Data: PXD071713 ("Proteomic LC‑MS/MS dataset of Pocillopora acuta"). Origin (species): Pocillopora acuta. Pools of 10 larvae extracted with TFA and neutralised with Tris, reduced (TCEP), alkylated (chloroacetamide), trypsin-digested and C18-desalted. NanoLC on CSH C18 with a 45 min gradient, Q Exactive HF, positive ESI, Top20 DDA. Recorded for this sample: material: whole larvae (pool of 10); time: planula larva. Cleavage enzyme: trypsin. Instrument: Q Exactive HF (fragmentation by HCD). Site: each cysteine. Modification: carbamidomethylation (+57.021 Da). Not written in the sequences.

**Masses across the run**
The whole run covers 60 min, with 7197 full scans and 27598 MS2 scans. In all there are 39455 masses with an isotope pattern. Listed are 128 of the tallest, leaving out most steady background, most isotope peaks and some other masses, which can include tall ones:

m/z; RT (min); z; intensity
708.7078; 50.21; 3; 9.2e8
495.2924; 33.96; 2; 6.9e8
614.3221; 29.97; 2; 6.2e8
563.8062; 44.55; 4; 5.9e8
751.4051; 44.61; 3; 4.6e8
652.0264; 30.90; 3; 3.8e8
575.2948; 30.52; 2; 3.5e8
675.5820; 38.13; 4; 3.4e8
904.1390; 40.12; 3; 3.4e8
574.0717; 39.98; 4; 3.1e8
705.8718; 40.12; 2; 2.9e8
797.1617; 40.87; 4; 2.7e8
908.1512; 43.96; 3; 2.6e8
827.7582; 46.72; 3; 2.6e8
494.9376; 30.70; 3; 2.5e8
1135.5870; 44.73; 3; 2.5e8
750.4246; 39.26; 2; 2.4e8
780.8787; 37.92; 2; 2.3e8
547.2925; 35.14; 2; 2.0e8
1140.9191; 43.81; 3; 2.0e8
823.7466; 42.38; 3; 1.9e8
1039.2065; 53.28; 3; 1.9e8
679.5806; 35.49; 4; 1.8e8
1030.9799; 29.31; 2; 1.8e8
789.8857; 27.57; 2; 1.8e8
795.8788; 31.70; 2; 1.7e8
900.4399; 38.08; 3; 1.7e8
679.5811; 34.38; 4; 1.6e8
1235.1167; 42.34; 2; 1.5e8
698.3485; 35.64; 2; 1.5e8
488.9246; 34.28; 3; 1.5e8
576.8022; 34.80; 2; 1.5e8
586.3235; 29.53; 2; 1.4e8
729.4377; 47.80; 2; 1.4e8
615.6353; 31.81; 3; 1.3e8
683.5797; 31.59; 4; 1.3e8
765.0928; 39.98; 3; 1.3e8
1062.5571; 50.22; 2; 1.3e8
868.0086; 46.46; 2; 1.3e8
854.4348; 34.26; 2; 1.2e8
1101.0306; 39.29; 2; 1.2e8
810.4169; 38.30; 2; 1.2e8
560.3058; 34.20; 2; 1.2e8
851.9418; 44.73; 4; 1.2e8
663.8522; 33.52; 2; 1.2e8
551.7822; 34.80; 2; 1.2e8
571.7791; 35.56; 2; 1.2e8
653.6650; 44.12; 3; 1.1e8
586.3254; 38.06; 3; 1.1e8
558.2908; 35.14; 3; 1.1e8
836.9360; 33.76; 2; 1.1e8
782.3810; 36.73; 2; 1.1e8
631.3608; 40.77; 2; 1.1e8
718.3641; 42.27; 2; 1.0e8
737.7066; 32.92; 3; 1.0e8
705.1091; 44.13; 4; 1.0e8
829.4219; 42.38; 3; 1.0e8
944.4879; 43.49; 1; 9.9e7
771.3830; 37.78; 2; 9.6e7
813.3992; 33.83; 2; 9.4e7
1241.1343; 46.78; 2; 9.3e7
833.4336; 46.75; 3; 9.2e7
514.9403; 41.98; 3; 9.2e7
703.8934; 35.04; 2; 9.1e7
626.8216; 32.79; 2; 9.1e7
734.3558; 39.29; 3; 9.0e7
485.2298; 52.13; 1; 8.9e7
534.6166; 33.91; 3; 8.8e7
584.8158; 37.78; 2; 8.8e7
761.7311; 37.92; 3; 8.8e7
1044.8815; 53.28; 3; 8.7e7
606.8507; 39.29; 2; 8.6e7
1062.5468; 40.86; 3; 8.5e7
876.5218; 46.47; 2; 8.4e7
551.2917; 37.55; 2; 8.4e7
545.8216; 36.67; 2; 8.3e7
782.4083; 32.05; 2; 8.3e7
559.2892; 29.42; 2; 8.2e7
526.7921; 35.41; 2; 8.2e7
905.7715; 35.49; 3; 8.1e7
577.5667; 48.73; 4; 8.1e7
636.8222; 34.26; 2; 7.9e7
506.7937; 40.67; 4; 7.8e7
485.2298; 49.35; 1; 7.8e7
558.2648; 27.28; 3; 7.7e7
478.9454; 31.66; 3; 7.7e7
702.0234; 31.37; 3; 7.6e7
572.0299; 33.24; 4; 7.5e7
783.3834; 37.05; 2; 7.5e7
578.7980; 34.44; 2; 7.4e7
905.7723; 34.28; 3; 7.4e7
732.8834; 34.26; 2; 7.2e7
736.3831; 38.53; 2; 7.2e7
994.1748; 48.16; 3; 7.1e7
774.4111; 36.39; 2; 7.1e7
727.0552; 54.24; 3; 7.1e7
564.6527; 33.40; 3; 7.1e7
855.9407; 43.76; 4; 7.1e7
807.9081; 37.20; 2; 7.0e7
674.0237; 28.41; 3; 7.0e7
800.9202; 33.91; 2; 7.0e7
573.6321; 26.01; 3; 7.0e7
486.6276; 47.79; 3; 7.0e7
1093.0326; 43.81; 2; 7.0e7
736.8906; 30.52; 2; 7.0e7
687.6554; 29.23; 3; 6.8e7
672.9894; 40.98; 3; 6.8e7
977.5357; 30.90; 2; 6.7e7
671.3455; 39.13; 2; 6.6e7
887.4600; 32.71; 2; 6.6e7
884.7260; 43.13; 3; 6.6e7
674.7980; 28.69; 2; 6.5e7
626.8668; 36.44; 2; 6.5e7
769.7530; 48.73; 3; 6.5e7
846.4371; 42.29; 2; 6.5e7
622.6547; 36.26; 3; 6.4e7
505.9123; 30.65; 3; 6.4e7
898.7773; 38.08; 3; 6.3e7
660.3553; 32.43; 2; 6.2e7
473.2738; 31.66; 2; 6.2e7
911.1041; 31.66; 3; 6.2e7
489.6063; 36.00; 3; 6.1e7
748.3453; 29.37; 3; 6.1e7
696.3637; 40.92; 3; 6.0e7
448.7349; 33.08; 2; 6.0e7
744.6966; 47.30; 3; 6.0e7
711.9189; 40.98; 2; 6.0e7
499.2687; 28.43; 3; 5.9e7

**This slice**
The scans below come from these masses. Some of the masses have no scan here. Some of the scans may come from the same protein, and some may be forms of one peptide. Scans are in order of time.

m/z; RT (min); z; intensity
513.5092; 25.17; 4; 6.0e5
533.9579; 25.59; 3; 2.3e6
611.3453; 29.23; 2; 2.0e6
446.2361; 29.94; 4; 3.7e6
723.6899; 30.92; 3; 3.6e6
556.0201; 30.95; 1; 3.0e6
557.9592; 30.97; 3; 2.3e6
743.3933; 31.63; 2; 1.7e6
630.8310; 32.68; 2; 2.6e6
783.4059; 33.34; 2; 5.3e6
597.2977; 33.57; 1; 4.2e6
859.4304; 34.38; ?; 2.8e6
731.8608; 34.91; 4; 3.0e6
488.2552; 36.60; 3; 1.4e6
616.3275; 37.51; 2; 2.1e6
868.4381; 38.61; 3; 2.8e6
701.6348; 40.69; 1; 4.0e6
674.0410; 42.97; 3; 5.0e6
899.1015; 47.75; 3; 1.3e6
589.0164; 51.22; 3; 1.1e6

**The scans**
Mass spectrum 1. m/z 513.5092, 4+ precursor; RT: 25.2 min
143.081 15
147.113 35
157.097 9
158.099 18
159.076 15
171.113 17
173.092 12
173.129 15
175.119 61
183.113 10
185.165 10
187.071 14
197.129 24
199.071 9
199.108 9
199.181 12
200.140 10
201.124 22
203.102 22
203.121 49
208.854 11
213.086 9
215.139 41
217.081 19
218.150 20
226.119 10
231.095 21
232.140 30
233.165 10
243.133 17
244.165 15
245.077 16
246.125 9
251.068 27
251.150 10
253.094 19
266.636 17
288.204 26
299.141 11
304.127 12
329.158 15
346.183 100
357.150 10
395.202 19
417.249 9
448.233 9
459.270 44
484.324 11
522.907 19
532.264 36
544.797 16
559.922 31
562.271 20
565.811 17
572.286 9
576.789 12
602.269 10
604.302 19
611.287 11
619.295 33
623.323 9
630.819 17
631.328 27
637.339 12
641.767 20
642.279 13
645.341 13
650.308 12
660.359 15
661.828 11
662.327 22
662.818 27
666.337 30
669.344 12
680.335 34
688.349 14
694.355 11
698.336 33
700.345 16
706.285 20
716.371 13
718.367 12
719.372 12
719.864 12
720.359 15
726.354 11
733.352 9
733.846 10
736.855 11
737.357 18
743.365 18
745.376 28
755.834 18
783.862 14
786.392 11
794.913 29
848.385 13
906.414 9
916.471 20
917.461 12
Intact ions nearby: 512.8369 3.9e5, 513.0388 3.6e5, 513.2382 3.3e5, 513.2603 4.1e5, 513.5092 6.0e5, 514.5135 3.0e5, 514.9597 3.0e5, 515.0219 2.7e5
What each peak is:
- 175.119: y1 +R
- 288.204: y2 +I
- 417.249: y3 +E
- 532.264: y4 +D
- 266.636: y4^2
- 660.359: y5 +K
- 565.811: y9^2
- 631.328: y10^2 +M
- 688.349: y11^2 +N
- 745.376: y12^2 +N
- 794.913: y13^2 +V
- 736.855: y12-NH3^2
- 786.392: y13-NH3^2
- 203.121: a2
- 737.357: y12-NH3^2 M+1
Peptide candidates: {"MVTEVNNMNDKLKDEIR as its M+2 isotope": 0.99}

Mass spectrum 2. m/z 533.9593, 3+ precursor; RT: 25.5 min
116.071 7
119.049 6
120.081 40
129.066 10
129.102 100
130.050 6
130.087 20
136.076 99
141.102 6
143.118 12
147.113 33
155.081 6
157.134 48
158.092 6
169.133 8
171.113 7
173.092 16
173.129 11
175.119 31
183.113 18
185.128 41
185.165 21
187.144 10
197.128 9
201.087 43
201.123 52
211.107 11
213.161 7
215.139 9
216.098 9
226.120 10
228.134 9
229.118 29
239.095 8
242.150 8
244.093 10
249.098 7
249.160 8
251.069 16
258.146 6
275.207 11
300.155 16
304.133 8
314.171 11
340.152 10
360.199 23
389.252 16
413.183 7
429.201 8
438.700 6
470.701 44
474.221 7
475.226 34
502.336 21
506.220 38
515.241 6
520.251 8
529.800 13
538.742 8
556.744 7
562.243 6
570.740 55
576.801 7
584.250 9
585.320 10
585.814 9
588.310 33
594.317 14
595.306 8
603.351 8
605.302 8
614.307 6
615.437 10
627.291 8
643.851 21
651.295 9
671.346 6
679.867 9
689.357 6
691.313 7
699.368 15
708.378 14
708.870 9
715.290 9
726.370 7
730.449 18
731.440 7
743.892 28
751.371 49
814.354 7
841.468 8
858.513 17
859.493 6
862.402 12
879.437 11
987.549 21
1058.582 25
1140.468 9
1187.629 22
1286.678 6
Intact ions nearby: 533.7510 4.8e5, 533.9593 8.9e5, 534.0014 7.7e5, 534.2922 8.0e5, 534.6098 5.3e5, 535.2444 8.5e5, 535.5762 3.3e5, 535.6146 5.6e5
What each peak is:
- 147.113: y1 +K
- 275.207: y2 +K
- 389.252: y3 +N
- 502.336: y4 +L
- 730.449: y6 +DI
- 858.513: y7 +Q
- 987.549: y8 +E
- 1058.582: y9 +A
- 529.800: y9^2
- 1187.629: y10 +E
- 594.317: y10^2
- 643.851: y11^2 +V
- 708.378: y12^2 +E
- 743.892: y13^2 +A
- 185.128: b2 +IA
- 314.171: b3 +E
- 129.102: y1-H2O
- 130.087: y1-NH3
- 841.468: y7-NH3
- 585.320: y10-H2O^2
- 699.368: y12-H2O^2
- 595.306: b6-H2O
- 157.134: a2
- 300.155: int. AEV
- 429.201: int. AEVE
Peptide candidates: {"IAEVEAEQDILNKK": 0.99}

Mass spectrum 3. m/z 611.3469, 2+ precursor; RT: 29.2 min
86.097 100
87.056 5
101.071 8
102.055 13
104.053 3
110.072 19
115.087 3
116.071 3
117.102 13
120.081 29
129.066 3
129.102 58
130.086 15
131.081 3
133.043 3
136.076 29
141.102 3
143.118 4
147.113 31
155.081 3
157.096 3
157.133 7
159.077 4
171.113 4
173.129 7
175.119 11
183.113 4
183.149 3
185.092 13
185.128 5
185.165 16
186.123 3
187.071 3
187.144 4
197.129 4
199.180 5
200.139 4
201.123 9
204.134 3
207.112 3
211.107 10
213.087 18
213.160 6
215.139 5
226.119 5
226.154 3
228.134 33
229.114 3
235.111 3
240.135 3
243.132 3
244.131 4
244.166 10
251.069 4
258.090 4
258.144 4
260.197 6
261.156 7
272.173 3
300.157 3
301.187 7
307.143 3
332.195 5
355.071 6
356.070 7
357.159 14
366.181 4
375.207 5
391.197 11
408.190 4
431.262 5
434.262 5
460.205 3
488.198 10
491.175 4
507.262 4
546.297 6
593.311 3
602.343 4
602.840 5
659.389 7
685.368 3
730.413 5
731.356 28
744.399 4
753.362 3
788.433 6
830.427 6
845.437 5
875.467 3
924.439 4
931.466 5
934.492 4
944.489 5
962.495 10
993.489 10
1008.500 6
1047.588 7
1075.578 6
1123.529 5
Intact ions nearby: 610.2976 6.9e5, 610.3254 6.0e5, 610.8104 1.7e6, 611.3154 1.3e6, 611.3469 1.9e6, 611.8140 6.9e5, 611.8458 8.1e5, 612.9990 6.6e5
What each peak is:
- 147.113: y1 +K
- 260.197: y2 +L
- 434.262: y4 +SS
- 659.389: b5
- 788.433: b6 +E
- 875.467: b7 +S
- 962.495: b8 +S
- 1075.578: b9 +L
- 129.102: y1-H2O
- 130.086: y1-NH3
- 934.492: y8-H2O
- 944.489: b8-H2O
- 1047.588: a9
- 602.343: parent-H2O^2
- 602.840: parent-NH3^2
- 86.097: immonium L/I
- 102.055: immonium E
- 120.081: immonium F
Peptide candidates: {"RIEFLESSLK": 0.99}

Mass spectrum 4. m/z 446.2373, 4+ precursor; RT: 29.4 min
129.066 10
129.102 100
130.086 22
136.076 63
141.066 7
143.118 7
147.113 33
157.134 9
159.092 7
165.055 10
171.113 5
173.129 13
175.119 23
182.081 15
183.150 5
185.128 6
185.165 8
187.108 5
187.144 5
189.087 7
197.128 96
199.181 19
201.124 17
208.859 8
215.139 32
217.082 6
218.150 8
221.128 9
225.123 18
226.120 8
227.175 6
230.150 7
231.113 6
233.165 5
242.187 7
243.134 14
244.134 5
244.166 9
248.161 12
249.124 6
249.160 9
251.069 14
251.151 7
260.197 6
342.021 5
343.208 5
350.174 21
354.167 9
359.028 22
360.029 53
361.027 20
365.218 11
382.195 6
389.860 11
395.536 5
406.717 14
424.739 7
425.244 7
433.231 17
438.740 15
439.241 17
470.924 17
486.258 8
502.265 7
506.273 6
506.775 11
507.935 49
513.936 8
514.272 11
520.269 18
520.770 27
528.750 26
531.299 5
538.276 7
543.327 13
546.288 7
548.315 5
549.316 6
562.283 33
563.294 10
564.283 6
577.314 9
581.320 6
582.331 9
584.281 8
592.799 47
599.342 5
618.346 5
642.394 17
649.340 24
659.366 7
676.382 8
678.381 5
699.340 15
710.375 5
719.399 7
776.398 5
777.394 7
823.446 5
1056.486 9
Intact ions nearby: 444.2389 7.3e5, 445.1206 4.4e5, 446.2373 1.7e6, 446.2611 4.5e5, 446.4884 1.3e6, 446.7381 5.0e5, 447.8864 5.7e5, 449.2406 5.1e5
What each peak is:
- 147.113: y1 +K
- 248.161: y2 +T
- 562.283: y5 +DAQ
- 699.340: y6 +H
- 350.174: y6^2
- 406.717: y7^2 +L
- 1056.486: y9 +DE
- 528.750: y9^2
- 592.799: y10^2 +K
- 395.536: y10^3
- 649.340: y11^2 +L
- 433.231: y11^3
- 470.924: y12^3 +L
- 513.936: y13^3 +E
- 243.134: b2 +EL
- 129.102: y1-H2O
- 130.086: y1-NH3
- 230.150: y2-H2O
- 584.281: y10-NH3^2
- 225.123: b2-H2O
- 354.167: b3-H2O
- 823.446: b7-H2O
- 215.139: a2
- 486.258: int. LKDE
- 514.272: y13^3 M+1
Peptide candidates: {"ELELLKDELHDAQTK": 0.99}

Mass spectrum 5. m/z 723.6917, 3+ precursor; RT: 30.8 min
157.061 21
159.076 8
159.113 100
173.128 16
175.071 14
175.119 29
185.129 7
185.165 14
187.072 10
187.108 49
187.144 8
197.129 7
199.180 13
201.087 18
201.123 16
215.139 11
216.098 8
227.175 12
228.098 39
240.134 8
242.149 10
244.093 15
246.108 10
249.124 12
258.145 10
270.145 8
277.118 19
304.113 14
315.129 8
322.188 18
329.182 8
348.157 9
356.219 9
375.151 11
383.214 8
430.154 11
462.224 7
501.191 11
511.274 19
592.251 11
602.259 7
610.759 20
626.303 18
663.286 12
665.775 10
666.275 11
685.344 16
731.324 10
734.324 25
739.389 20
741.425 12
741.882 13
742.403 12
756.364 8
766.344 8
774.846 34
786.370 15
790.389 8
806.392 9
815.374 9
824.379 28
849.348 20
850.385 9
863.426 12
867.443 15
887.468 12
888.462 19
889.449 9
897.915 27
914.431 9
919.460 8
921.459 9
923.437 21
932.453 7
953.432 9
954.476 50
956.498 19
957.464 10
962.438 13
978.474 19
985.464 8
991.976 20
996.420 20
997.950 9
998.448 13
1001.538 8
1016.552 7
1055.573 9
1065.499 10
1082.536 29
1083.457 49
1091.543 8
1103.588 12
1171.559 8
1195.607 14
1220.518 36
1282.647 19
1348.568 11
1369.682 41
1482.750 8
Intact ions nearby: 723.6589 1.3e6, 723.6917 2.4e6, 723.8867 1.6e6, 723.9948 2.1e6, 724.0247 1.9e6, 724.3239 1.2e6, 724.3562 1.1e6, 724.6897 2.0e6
What each peak is:
- 175.119: y1 +R
- 383.214: y3 +AH
- 511.274: y4 +Q
- 626.303: y5 +D
- 739.389: y6 +L
- 867.443: y7 +Q
- 954.476: y8 +S
- 1082.536: y9 +Q
- 1195.607: y10 +L
- 1282.647: y11 +S
- 1369.682: y12 +S
- 685.344: y12^2
- 1482.750: y13 +I
- 741.882: y13^2
- 863.426: y15^2 +NE
- 991.976: y18^2 +ADA
- 187.108: b2 +SV
- 258.145: b3 +A
- 1065.499: y9-NH3
- 240.134: b3-H2O
- 159.113: a2
- 315.129: int. ANE
- 329.182: int. SLQ
- 430.154: int. DANE
Peptide candidates: {"SVADANEISSLQSQLDQAHR": 0.99}
Probable co-eluting peptide: SSAEFVSLQHSFDAACQER/3 at m/z 723.66, with b2 175.071, b3 246.108, b4 375.151, y4 592.251, y5 663.286, y6 734.324, y7 849.348, y8 996.420, y9 1083.457, y10 1220.518, y11 1348.568

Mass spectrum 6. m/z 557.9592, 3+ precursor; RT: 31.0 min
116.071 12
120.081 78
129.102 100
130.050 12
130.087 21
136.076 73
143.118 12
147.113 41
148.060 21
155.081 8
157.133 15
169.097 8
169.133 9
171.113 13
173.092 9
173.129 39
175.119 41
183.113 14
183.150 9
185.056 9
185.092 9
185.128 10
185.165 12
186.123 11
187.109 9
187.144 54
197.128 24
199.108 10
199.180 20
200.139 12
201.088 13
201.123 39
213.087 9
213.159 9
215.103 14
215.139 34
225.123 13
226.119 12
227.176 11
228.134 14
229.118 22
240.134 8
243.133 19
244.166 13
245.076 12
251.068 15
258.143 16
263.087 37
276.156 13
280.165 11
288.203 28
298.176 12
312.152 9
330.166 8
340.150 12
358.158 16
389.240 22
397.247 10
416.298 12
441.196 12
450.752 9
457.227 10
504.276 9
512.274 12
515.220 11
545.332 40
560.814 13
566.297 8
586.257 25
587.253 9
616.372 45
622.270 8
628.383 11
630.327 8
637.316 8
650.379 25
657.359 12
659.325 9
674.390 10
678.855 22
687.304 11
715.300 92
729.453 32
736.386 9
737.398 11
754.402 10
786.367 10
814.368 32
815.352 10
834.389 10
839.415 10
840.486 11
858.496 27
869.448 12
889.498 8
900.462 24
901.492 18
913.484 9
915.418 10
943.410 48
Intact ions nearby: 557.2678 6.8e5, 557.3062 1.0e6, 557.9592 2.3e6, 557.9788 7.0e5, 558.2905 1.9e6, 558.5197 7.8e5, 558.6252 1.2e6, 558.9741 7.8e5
What each peak is:
- 147.113: y1 +K
- 276.156: y2 +E
- 389.240: y3 +L
- 545.332: y5 +GV
- 616.372: y6 +A
- 729.453: y7 +L
- 858.496: y8 +E
- 515.220: b4
- 586.257: b5 +A
- 715.300: b6 +E
- 358.158: b6^2
- 814.368: b7 +V
- 943.410: b8 +E
- 129.102: y1-H2O
- 130.087: y1-NH3
- 258.143: y2-H2O
- 840.486: y8-H2O
- 687.304: a6
- 915.418: a8
- 228.134: int. AGV
Peptide candidates: {"ERDNAEVELAGVLEK": 0.99}

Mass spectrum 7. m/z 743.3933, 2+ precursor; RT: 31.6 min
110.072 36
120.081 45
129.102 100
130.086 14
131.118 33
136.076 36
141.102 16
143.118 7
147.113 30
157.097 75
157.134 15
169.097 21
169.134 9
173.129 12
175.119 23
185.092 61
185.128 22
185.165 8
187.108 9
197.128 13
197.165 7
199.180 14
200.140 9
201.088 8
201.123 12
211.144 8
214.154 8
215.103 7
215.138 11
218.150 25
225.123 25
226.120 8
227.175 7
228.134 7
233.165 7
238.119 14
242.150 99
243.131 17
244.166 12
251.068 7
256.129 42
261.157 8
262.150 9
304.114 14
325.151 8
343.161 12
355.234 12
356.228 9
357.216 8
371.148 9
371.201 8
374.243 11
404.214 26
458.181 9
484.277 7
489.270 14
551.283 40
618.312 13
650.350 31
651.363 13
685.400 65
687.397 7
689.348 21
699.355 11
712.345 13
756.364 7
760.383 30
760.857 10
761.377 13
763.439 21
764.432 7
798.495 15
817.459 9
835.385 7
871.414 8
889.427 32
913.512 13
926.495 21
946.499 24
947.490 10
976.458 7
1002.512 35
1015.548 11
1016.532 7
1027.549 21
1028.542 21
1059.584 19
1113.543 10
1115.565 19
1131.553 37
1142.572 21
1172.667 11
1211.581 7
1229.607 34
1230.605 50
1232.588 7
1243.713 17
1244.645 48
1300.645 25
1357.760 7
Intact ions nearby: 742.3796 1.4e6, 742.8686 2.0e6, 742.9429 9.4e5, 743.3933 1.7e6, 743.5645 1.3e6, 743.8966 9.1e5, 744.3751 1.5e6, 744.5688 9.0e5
What each peak is:
- 147.113: y1 +K
- 374.243: y3 +QV
- 489.270: y4 +D
- 618.312: y5 +E
- 689.348: y6 +A
- 760.383: y7 +A
- 889.427: y8 +E
- 1002.512: y9 +L
- 1131.553: y10 +E
- 1244.645: y11 +I
- 242.150: b2 +LQ
- 355.234: b3 +I
- 484.277: b4 +E
- 129.102: y1-H2O
- 130.086: y1-NH3
- 356.228: y3-H2O
- 357.216: y3-NH3
- 871.414: y8-H2O
- 1113.543: y10-H2O
- 225.123: b2-NH3
- 214.154: a2
- 343.161: int. DQV
Peptide candidates: {"LQIELEAAEDQVK": 0.99}

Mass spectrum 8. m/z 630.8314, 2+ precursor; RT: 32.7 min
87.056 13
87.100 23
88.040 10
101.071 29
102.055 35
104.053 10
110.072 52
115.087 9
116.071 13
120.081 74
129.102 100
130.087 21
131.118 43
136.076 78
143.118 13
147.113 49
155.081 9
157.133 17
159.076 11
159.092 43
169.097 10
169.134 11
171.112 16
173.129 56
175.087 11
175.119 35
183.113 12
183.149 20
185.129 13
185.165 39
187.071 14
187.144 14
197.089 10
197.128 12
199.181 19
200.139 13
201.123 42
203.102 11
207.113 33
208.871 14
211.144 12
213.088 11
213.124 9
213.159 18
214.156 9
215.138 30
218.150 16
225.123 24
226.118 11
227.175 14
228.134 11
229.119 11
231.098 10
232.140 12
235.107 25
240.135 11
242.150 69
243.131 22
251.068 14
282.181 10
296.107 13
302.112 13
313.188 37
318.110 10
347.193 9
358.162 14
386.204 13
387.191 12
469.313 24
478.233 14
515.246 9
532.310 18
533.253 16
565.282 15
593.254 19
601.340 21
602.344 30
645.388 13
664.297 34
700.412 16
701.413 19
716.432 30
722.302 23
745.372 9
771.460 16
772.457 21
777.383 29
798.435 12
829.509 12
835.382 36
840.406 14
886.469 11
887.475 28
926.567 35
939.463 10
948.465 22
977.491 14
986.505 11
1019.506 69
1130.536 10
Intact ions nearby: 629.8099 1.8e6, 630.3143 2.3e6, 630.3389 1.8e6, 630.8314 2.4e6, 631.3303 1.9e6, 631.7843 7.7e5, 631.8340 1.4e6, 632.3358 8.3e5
What each peak is:
- 147.113: y1 +K
- 218.150: y2 +A
- 347.193: y3 +E
- 478.233: y4 +M
- 593.254: y5 +D
- 722.302: y6 +E
- 835.382: y7 +L
- 948.465: y8 +L
- 1019.506: y9 +A
- 242.150: b2 +LQ
- 313.188: b3 +A
- 129.102: y1-H2O
- 130.087: y1-NH3
- 200.139: y2-H2O
- 201.123: y2-NH3
- 1130.536: y10-NH3
- 565.282: y10-H2O^2
- 225.123: b2-NH3
- 214.156: a2
- 358.162: int. LED
- 88.040: immonium D
- 101.071: immonium Q
- 102.055: immonium E
- 104.053: immonium M
Peptide candidates: {"LQALLEDMEAK": 0.99}

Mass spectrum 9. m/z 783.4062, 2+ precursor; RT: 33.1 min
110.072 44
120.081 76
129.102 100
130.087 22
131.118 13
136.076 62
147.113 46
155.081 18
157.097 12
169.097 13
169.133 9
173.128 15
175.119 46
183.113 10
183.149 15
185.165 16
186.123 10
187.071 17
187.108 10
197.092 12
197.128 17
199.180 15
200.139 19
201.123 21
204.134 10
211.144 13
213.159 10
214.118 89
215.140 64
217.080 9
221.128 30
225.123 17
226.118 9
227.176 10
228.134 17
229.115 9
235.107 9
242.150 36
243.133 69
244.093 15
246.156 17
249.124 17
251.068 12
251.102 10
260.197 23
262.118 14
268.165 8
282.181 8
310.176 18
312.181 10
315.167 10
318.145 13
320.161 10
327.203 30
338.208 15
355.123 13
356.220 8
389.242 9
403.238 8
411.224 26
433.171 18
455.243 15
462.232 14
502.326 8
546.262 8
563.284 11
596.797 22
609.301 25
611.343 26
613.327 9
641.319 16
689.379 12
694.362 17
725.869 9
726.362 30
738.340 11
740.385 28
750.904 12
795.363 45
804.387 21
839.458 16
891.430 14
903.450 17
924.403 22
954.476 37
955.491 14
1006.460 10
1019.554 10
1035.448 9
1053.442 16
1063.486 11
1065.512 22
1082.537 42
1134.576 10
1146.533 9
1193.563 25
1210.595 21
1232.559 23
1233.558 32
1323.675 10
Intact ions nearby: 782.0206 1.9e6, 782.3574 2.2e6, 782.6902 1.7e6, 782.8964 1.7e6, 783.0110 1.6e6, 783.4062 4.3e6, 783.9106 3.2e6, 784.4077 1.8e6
What each peak is:
- 147.113: y1 +K
- 310.176: y2 +Y
- 411.224: y3 +T
- 611.343: y5 +SL
- 740.385: y6 +E
- 839.458: y7 +V
- 954.476: y8 +D
- 1082.537: y9 +Q
- 1210.595: y10 +Q
- 1323.675: y11 +L
- 243.133: b2 +EL
- 356.220: b3 +L
- 129.102: y1-H2O
- 130.087: y1-NH3
- 1065.512: y9-NH3
- 1193.563: y10-NH3
- 596.797: y10-H2O^2
- 225.123: b2-H2O
- 338.208: b3-H2O
- 215.140: a2
- 136.076: immonium Y
Peptide candidates: {"ELLQQDVESLTYK": 0.99}
Probable co-eluting peptide: AFVHWYVGEGM(+15.99)EEGEFSEAR/3 at m/z 782.68, with y1 175.119, y2 246.156, b4 455.243, y4 462.232, y5 609.301, b5 641.319, y6 738.340, y7 795.363, b6 804.387, b7 903.450, y8 924.403, y9 1053.442, b10 1146.533

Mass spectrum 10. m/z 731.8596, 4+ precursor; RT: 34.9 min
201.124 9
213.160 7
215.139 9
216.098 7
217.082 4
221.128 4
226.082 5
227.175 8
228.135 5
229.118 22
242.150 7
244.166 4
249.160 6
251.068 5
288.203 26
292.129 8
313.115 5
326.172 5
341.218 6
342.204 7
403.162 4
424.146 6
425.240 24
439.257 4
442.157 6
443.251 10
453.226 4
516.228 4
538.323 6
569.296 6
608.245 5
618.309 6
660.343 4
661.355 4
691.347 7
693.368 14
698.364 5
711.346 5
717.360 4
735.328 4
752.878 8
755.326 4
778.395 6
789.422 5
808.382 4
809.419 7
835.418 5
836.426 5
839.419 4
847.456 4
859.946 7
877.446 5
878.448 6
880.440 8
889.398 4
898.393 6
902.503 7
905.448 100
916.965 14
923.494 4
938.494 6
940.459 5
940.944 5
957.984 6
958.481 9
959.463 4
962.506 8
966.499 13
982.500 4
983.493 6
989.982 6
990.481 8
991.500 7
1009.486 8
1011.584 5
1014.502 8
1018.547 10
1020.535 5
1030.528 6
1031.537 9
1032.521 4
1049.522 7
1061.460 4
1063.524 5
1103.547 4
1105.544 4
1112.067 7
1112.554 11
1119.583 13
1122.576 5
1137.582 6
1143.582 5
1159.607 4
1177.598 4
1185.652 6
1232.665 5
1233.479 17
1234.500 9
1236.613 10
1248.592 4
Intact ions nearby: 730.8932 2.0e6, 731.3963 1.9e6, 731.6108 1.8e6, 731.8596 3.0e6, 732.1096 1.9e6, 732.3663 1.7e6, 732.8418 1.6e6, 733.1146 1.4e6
What each peak is:
- 288.203: y2 +IR
- 902.503: y7
- 1031.537: y8 +E
- 752.878: y12^2
- 809.419: y13^2 +L
- 859.946: y14^2 +T
- 916.965: y15^2 +N
- 966.499: y16^2 +V
- 1030.528: y17^2 +Q
- 1112.067: y18^2 +Y
- 1014.502: y8-NH3
- 957.984: y16-NH3^2
- 1103.547: y18-NH3^2
- 226.082: b2-H2O
- 313.115: b3-H2O
- 442.157: b4-H2O
- 216.098: a2
- 958.481: y16-NH3^2 M+1
Peptide candidates: {"ENSELQYQVNTLTEDKEELEKDIR as its M+1 isotope": 0.85}

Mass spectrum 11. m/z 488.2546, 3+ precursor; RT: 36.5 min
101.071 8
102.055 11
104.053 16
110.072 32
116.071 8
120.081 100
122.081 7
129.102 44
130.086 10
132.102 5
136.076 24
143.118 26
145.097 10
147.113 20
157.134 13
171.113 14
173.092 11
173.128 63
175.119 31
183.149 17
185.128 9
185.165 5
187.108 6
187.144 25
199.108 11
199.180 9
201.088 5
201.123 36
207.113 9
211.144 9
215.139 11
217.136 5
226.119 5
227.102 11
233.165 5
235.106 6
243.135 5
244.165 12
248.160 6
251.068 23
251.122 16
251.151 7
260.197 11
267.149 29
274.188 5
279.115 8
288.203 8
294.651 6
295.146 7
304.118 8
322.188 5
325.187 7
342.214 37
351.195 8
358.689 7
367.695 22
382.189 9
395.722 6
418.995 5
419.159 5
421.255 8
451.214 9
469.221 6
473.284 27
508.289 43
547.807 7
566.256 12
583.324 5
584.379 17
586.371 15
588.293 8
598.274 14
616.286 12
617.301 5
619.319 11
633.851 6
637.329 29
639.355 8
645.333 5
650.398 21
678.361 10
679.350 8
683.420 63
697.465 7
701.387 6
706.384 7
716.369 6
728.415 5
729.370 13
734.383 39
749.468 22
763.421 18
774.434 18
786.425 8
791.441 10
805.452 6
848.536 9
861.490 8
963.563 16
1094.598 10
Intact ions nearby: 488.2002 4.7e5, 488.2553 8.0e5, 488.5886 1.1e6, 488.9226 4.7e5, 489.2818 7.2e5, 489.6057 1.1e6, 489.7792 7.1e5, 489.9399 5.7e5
What each peak is:
- 175.119: y1 +R
- 274.188: y2 +V
- 421.255: y3 +F
- 508.289: y4 +S
- 637.329: y5 +E
- 734.383: y6 +P
- 367.695: y6^2
- 382.189: b3 +MLH
- 469.221: b4 +S
- 616.286: b5 +F
- 729.370: b6 +L
- 619.319: y5-H2O
- 716.369: y6-H2O
- 358.689: y6-H2O^2
- 451.214: b4-H2O
- 598.274: b5-H2O
- 217.136: a2
- 588.293: a5
- 102.055: immonium E
- 104.053: immonium M
- 110.072: immonium H
- 120.081: immonium F
Peptide candidates: {"MLHSFLPESFVR": 0.99}

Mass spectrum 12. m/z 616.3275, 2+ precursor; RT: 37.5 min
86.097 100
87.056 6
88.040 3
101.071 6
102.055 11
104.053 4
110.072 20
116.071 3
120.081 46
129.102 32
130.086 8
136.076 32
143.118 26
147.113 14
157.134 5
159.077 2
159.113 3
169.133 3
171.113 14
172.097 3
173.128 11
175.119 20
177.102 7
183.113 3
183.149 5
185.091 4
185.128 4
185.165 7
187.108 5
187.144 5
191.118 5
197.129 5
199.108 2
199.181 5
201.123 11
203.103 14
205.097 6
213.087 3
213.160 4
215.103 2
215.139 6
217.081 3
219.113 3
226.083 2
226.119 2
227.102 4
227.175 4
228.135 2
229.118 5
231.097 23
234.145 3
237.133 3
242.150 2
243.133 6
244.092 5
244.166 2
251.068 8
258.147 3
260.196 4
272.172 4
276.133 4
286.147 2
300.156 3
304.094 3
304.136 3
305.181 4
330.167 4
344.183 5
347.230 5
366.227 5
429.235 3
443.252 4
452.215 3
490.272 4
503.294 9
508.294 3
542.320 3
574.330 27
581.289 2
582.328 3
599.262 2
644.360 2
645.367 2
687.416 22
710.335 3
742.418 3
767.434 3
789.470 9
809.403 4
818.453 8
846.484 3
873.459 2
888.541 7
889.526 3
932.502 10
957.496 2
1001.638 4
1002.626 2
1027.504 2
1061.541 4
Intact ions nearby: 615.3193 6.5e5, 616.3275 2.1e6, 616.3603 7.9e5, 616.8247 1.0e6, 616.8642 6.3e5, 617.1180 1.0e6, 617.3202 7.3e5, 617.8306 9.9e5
What each peak is:
- 175.119: y1 +R
- 503.294: y4 +SLQ
- 574.330: y5 +A
- 687.416: y6 +I
- 818.453: y7 +M
- 932.502: y8 +N
- 1061.541: y9 +E
- 171.113: b2 +GL
- 300.156: b3 +E
- 143.118: a2
- 86.097: immonium L/I
- 87.056: immonium N
- 101.071: immonium Q
- 102.055: immonium E
- 104.053: immonium M
Peptide candidates: {"GLENMIASLQR": 0.99}
Probable co-eluting peptide: TEIVTDLILSK/2 at m/z 616.36, with y1 147.113, b2 231.097, y2 234.145, b3 344.183, y3 347.230, b4 443.252, y7 789.470, y8 888.541

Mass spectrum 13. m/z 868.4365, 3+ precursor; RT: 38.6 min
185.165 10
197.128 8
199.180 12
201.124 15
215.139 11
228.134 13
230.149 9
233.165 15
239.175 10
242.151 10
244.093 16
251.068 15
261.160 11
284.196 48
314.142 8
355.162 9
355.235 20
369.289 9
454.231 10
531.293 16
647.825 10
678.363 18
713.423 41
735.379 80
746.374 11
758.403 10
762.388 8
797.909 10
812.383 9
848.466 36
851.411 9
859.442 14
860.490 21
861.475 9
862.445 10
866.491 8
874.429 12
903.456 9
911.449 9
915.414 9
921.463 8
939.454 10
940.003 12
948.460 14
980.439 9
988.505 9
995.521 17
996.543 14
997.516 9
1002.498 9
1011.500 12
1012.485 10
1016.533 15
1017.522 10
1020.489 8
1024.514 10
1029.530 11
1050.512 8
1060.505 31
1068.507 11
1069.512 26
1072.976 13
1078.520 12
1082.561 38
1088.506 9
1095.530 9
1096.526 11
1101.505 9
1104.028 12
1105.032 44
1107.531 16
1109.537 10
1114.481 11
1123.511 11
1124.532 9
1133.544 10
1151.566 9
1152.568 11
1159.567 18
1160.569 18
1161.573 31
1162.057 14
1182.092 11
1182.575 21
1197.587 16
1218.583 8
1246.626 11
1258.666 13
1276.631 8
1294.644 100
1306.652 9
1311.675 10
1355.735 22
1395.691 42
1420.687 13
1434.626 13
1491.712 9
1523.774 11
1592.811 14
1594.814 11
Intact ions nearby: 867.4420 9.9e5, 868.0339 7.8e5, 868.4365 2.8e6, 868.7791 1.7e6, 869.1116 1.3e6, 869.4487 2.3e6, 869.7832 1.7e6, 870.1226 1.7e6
What each peak is: none
Peptide candidates: unassigned

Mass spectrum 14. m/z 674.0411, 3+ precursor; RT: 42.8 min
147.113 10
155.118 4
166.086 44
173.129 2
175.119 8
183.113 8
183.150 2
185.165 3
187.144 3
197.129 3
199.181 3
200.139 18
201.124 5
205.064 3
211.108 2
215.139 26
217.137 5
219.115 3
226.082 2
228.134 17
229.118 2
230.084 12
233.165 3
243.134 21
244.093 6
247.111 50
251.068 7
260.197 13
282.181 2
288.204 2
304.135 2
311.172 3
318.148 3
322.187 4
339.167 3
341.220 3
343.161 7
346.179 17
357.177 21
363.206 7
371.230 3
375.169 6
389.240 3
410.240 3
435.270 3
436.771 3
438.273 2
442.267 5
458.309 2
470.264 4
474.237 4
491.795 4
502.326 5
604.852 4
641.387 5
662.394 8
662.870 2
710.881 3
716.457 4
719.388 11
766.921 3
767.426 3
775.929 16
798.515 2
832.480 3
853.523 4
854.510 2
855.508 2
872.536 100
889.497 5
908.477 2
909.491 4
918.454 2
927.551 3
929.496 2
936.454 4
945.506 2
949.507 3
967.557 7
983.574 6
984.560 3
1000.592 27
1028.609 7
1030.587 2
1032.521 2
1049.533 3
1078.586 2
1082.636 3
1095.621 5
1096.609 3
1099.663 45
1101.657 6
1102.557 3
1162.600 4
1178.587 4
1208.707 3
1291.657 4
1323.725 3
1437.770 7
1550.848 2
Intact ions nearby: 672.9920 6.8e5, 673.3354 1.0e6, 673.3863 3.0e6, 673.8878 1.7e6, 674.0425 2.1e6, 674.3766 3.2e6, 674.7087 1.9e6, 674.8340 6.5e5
What each peak is:
- 147.113: y1 +K
- 260.197: y2 +L
- 389.240: y3 +E
- 502.326: y4 +L
- 716.457: y6 +TI
- 853.523: y7 +H
- 967.557: y8 +N
- 1095.621: y9 +Q
- 1208.707: y10 +L
- 604.852: y10^2
- 1323.725: y11 +D
- 1437.770: y12 +N
- 719.388: y12^2
- 1550.848: y13 +I
- 775.929: y13^2
- 832.480: y14^2 +I
- 889.497: y15^2 +N
- 243.134: b2 +LE
- 357.177: b3 +N
- 470.264: b4 +I
- 371.230: y3-H2O
- 1078.586: y9-NH3
- 710.881: y12-NH3^2
- 766.921: y13-H2O^2
- 767.426: y13-NH3^2
- 945.506: y16-NH3^2
- 339.167: b3-H2O
- 908.477: b8-NH3
- 215.139: a2
- 442.267: a4
- 341.220: int. NII
- 343.161: int. IND
Peptide candidates: {"LENIINDLQNHTILELK": 0.99}
Probable co-eluting peptide: VM(+15.99)VQPINLIFR/2 at m/z 673.38, with y1 175.119, b2 247.111, y2 322.187, b3 346.179, y3 435.270, b4 474.237, y5 662.394, y7 872.536, y8 1000.592, y9 1099.663

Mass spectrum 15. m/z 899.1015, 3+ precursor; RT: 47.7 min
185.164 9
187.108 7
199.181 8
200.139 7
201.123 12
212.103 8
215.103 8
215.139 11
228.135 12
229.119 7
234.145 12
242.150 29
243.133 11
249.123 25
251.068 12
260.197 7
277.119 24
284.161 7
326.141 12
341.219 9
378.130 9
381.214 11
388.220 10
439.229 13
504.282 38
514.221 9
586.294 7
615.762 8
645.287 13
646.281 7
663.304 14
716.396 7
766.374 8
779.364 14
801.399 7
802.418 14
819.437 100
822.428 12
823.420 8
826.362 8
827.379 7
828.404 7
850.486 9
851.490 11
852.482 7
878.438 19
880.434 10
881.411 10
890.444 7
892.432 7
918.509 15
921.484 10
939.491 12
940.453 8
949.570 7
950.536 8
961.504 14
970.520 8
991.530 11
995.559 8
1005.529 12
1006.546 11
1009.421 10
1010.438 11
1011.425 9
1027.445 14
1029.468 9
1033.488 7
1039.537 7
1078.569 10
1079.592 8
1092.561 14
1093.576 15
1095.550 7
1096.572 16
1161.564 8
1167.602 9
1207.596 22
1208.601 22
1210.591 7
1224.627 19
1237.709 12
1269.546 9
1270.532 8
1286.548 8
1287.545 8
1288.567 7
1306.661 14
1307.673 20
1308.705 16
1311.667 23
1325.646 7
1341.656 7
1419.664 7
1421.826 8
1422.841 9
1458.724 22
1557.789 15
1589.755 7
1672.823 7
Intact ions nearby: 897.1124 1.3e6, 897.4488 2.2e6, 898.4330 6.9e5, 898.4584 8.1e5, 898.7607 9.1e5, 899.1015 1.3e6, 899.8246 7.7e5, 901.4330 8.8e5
What each peak is: none
Peptide candidates: unassigned
Part of the spectrum fits: IQVFSGAGDYLSLFGPK/2 at m/z 899.97, with b2 242.150, b3 341.219, y10 1096.572, y11 1167.602, y12 1224.627, y13 1311.667, y14 1458.724, y15 1557.789

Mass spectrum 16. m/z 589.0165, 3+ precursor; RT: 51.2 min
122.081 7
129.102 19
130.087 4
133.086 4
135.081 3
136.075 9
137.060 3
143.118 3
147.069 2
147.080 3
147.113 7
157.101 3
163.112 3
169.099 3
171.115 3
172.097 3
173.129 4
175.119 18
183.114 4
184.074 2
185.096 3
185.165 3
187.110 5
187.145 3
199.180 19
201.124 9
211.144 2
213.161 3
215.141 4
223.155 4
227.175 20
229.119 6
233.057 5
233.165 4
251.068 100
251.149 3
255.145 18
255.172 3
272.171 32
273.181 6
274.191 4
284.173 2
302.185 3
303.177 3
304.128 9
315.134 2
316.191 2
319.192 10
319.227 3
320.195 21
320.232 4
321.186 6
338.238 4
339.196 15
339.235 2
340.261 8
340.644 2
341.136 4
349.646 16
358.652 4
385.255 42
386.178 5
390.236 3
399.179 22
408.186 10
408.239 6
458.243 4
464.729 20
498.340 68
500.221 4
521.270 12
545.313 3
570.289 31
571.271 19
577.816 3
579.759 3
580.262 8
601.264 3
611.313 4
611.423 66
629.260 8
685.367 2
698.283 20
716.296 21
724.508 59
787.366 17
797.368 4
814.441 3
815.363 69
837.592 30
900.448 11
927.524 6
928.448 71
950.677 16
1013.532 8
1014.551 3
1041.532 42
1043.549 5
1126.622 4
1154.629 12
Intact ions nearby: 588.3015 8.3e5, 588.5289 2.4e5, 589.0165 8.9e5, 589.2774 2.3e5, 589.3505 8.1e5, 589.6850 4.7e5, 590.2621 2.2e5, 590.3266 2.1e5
What each peak is:
- 175.119: y1 +R
- 272.171: y2 +P
- 385.255: y3 +I
- 498.340: y4 +L
- 611.423: y5 +L
- 724.508: y6 +L
- 837.592: y7 +L
- 950.677: y8 +L
- 386.178: b4
- 500.221: b5 +N
- 629.260: b6 +E
- 315.134: b6^2
- 716.296: b7 +S
- 358.652: b7^2
- 815.363: b8 +V
- 408.186: b8^2
- 928.448: b9 +L
- 464.729: b9^2
- 1041.532: b10 +L
- 521.270: b10^2
- 577.816: b11^2 +L
- 255.145: y2-NH3
- 698.283: b7-H2O
- 349.646: b7-H2O^2
- 399.179: b8-H2O^2
- 787.366: a8
- 900.448: a9
- 1013.532: a10
- 185.165: int. VL-CO
- 187.110: int. SV
- 199.180: int. LL-CO
- 211.144: int. IP
- 213.161: int. VL
- 227.175: int. LL
- 340.261: int. LLL
Peptide candidates: {"RGGDNESVLLLLLIPR": 0.99}

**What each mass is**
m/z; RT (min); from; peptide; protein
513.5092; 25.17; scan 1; MVTEVNNMNDKLKDEIR as its M+2 isotope; Nucleoprotein TPR/MLP1 domain-containing protein (A0AAU9WNU8)
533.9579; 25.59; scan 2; IAEVEAEQDILNKK; Nucleoprotein TPR/MLP1 domain-containing protein (A0AAU9WNU8)
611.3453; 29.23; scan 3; RIEFLESSLK; Nucleoprotein TPR/MLP1 domain-containing protein (A0AAU9WNU8)
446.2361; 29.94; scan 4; ELELLKDELHDAQTK; Nucleoprotein TPR/MLP1 domain-containing protein (A0AAU9WNU8)
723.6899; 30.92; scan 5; SVADANEISSLQSQLDQAHR; Nucleoprotein TPR/MLP1 domain-containing protein (A0AAU9WNU8)
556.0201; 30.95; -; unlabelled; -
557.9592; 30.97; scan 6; ERDNAEVELAGVLEK; Nucleoprotein TPR/MLP1 domain-containing protein (A0AAU9WNU8)
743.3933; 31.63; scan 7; LQIELEAAEDQVK; Nucleoprotein TPR/MLP1 domain-containing protein (A0AAU9WNU8)
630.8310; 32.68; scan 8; LQALLEDMEAK; Nucleoprotein TPR/MLP1 domain-containing protein (A0AAU9WNU8)
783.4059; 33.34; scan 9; ELLQQDVESLTYK; Nucleoprotein TPR/MLP1 domain-containing protein (A0AAU9WNU8)
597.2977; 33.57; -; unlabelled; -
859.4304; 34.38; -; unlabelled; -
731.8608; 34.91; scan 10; ENSELQYQVNTLTEDKEELEKDIR as its M+1 isotope; Nucleoprotein TPR/MLP1 domain-containing protein (A0AAU9WNU8)
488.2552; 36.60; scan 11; MLHSFLPESFVR; Dynactin subunit 1 (A0A3M6TAU5)
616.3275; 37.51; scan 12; GLENMIASLQR; Nucleoprotein TPR/MLP1 domain-containing protein (A0AAU9WNU8)
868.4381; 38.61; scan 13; unlabelled; -
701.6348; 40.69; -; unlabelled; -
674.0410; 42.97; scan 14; LENIINDLQNHTILELK; Nucleoprotein TPR/MLP1 domain-containing protein (A0AAU9WNU8)
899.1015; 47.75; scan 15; unlabelled; -
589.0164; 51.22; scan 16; RGGDNESVLLLLLIPR; Dynactin subunit 1 (A0A3M6TAU5)

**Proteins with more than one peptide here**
- Scans 1, 2, 3, 4, 5, 6, 7, 8, 9, 10, 12 and 14: 12 peptides of Nucleoprotein TPR/MLP1 domain-containing protein (PMEA_00008111, A0AAU9WNU8, Pocillopora meandrina). These scans cover residues 148-164, 640-654, 718-728, 906-918, 1153-1172, 1222-1231, 1490-1504, 1599-1609, 2091-2107, 2126-2149, 2256-2268 and 2629-2642 of its 2857 residues.
- Scans 11 and 16: 2 peptides of Dynactin subunit 1 (pdam_00015228, A0A3M6TAU5, Pocillopora damicornis). These scans cover residues 560-587 of its 1302 residues.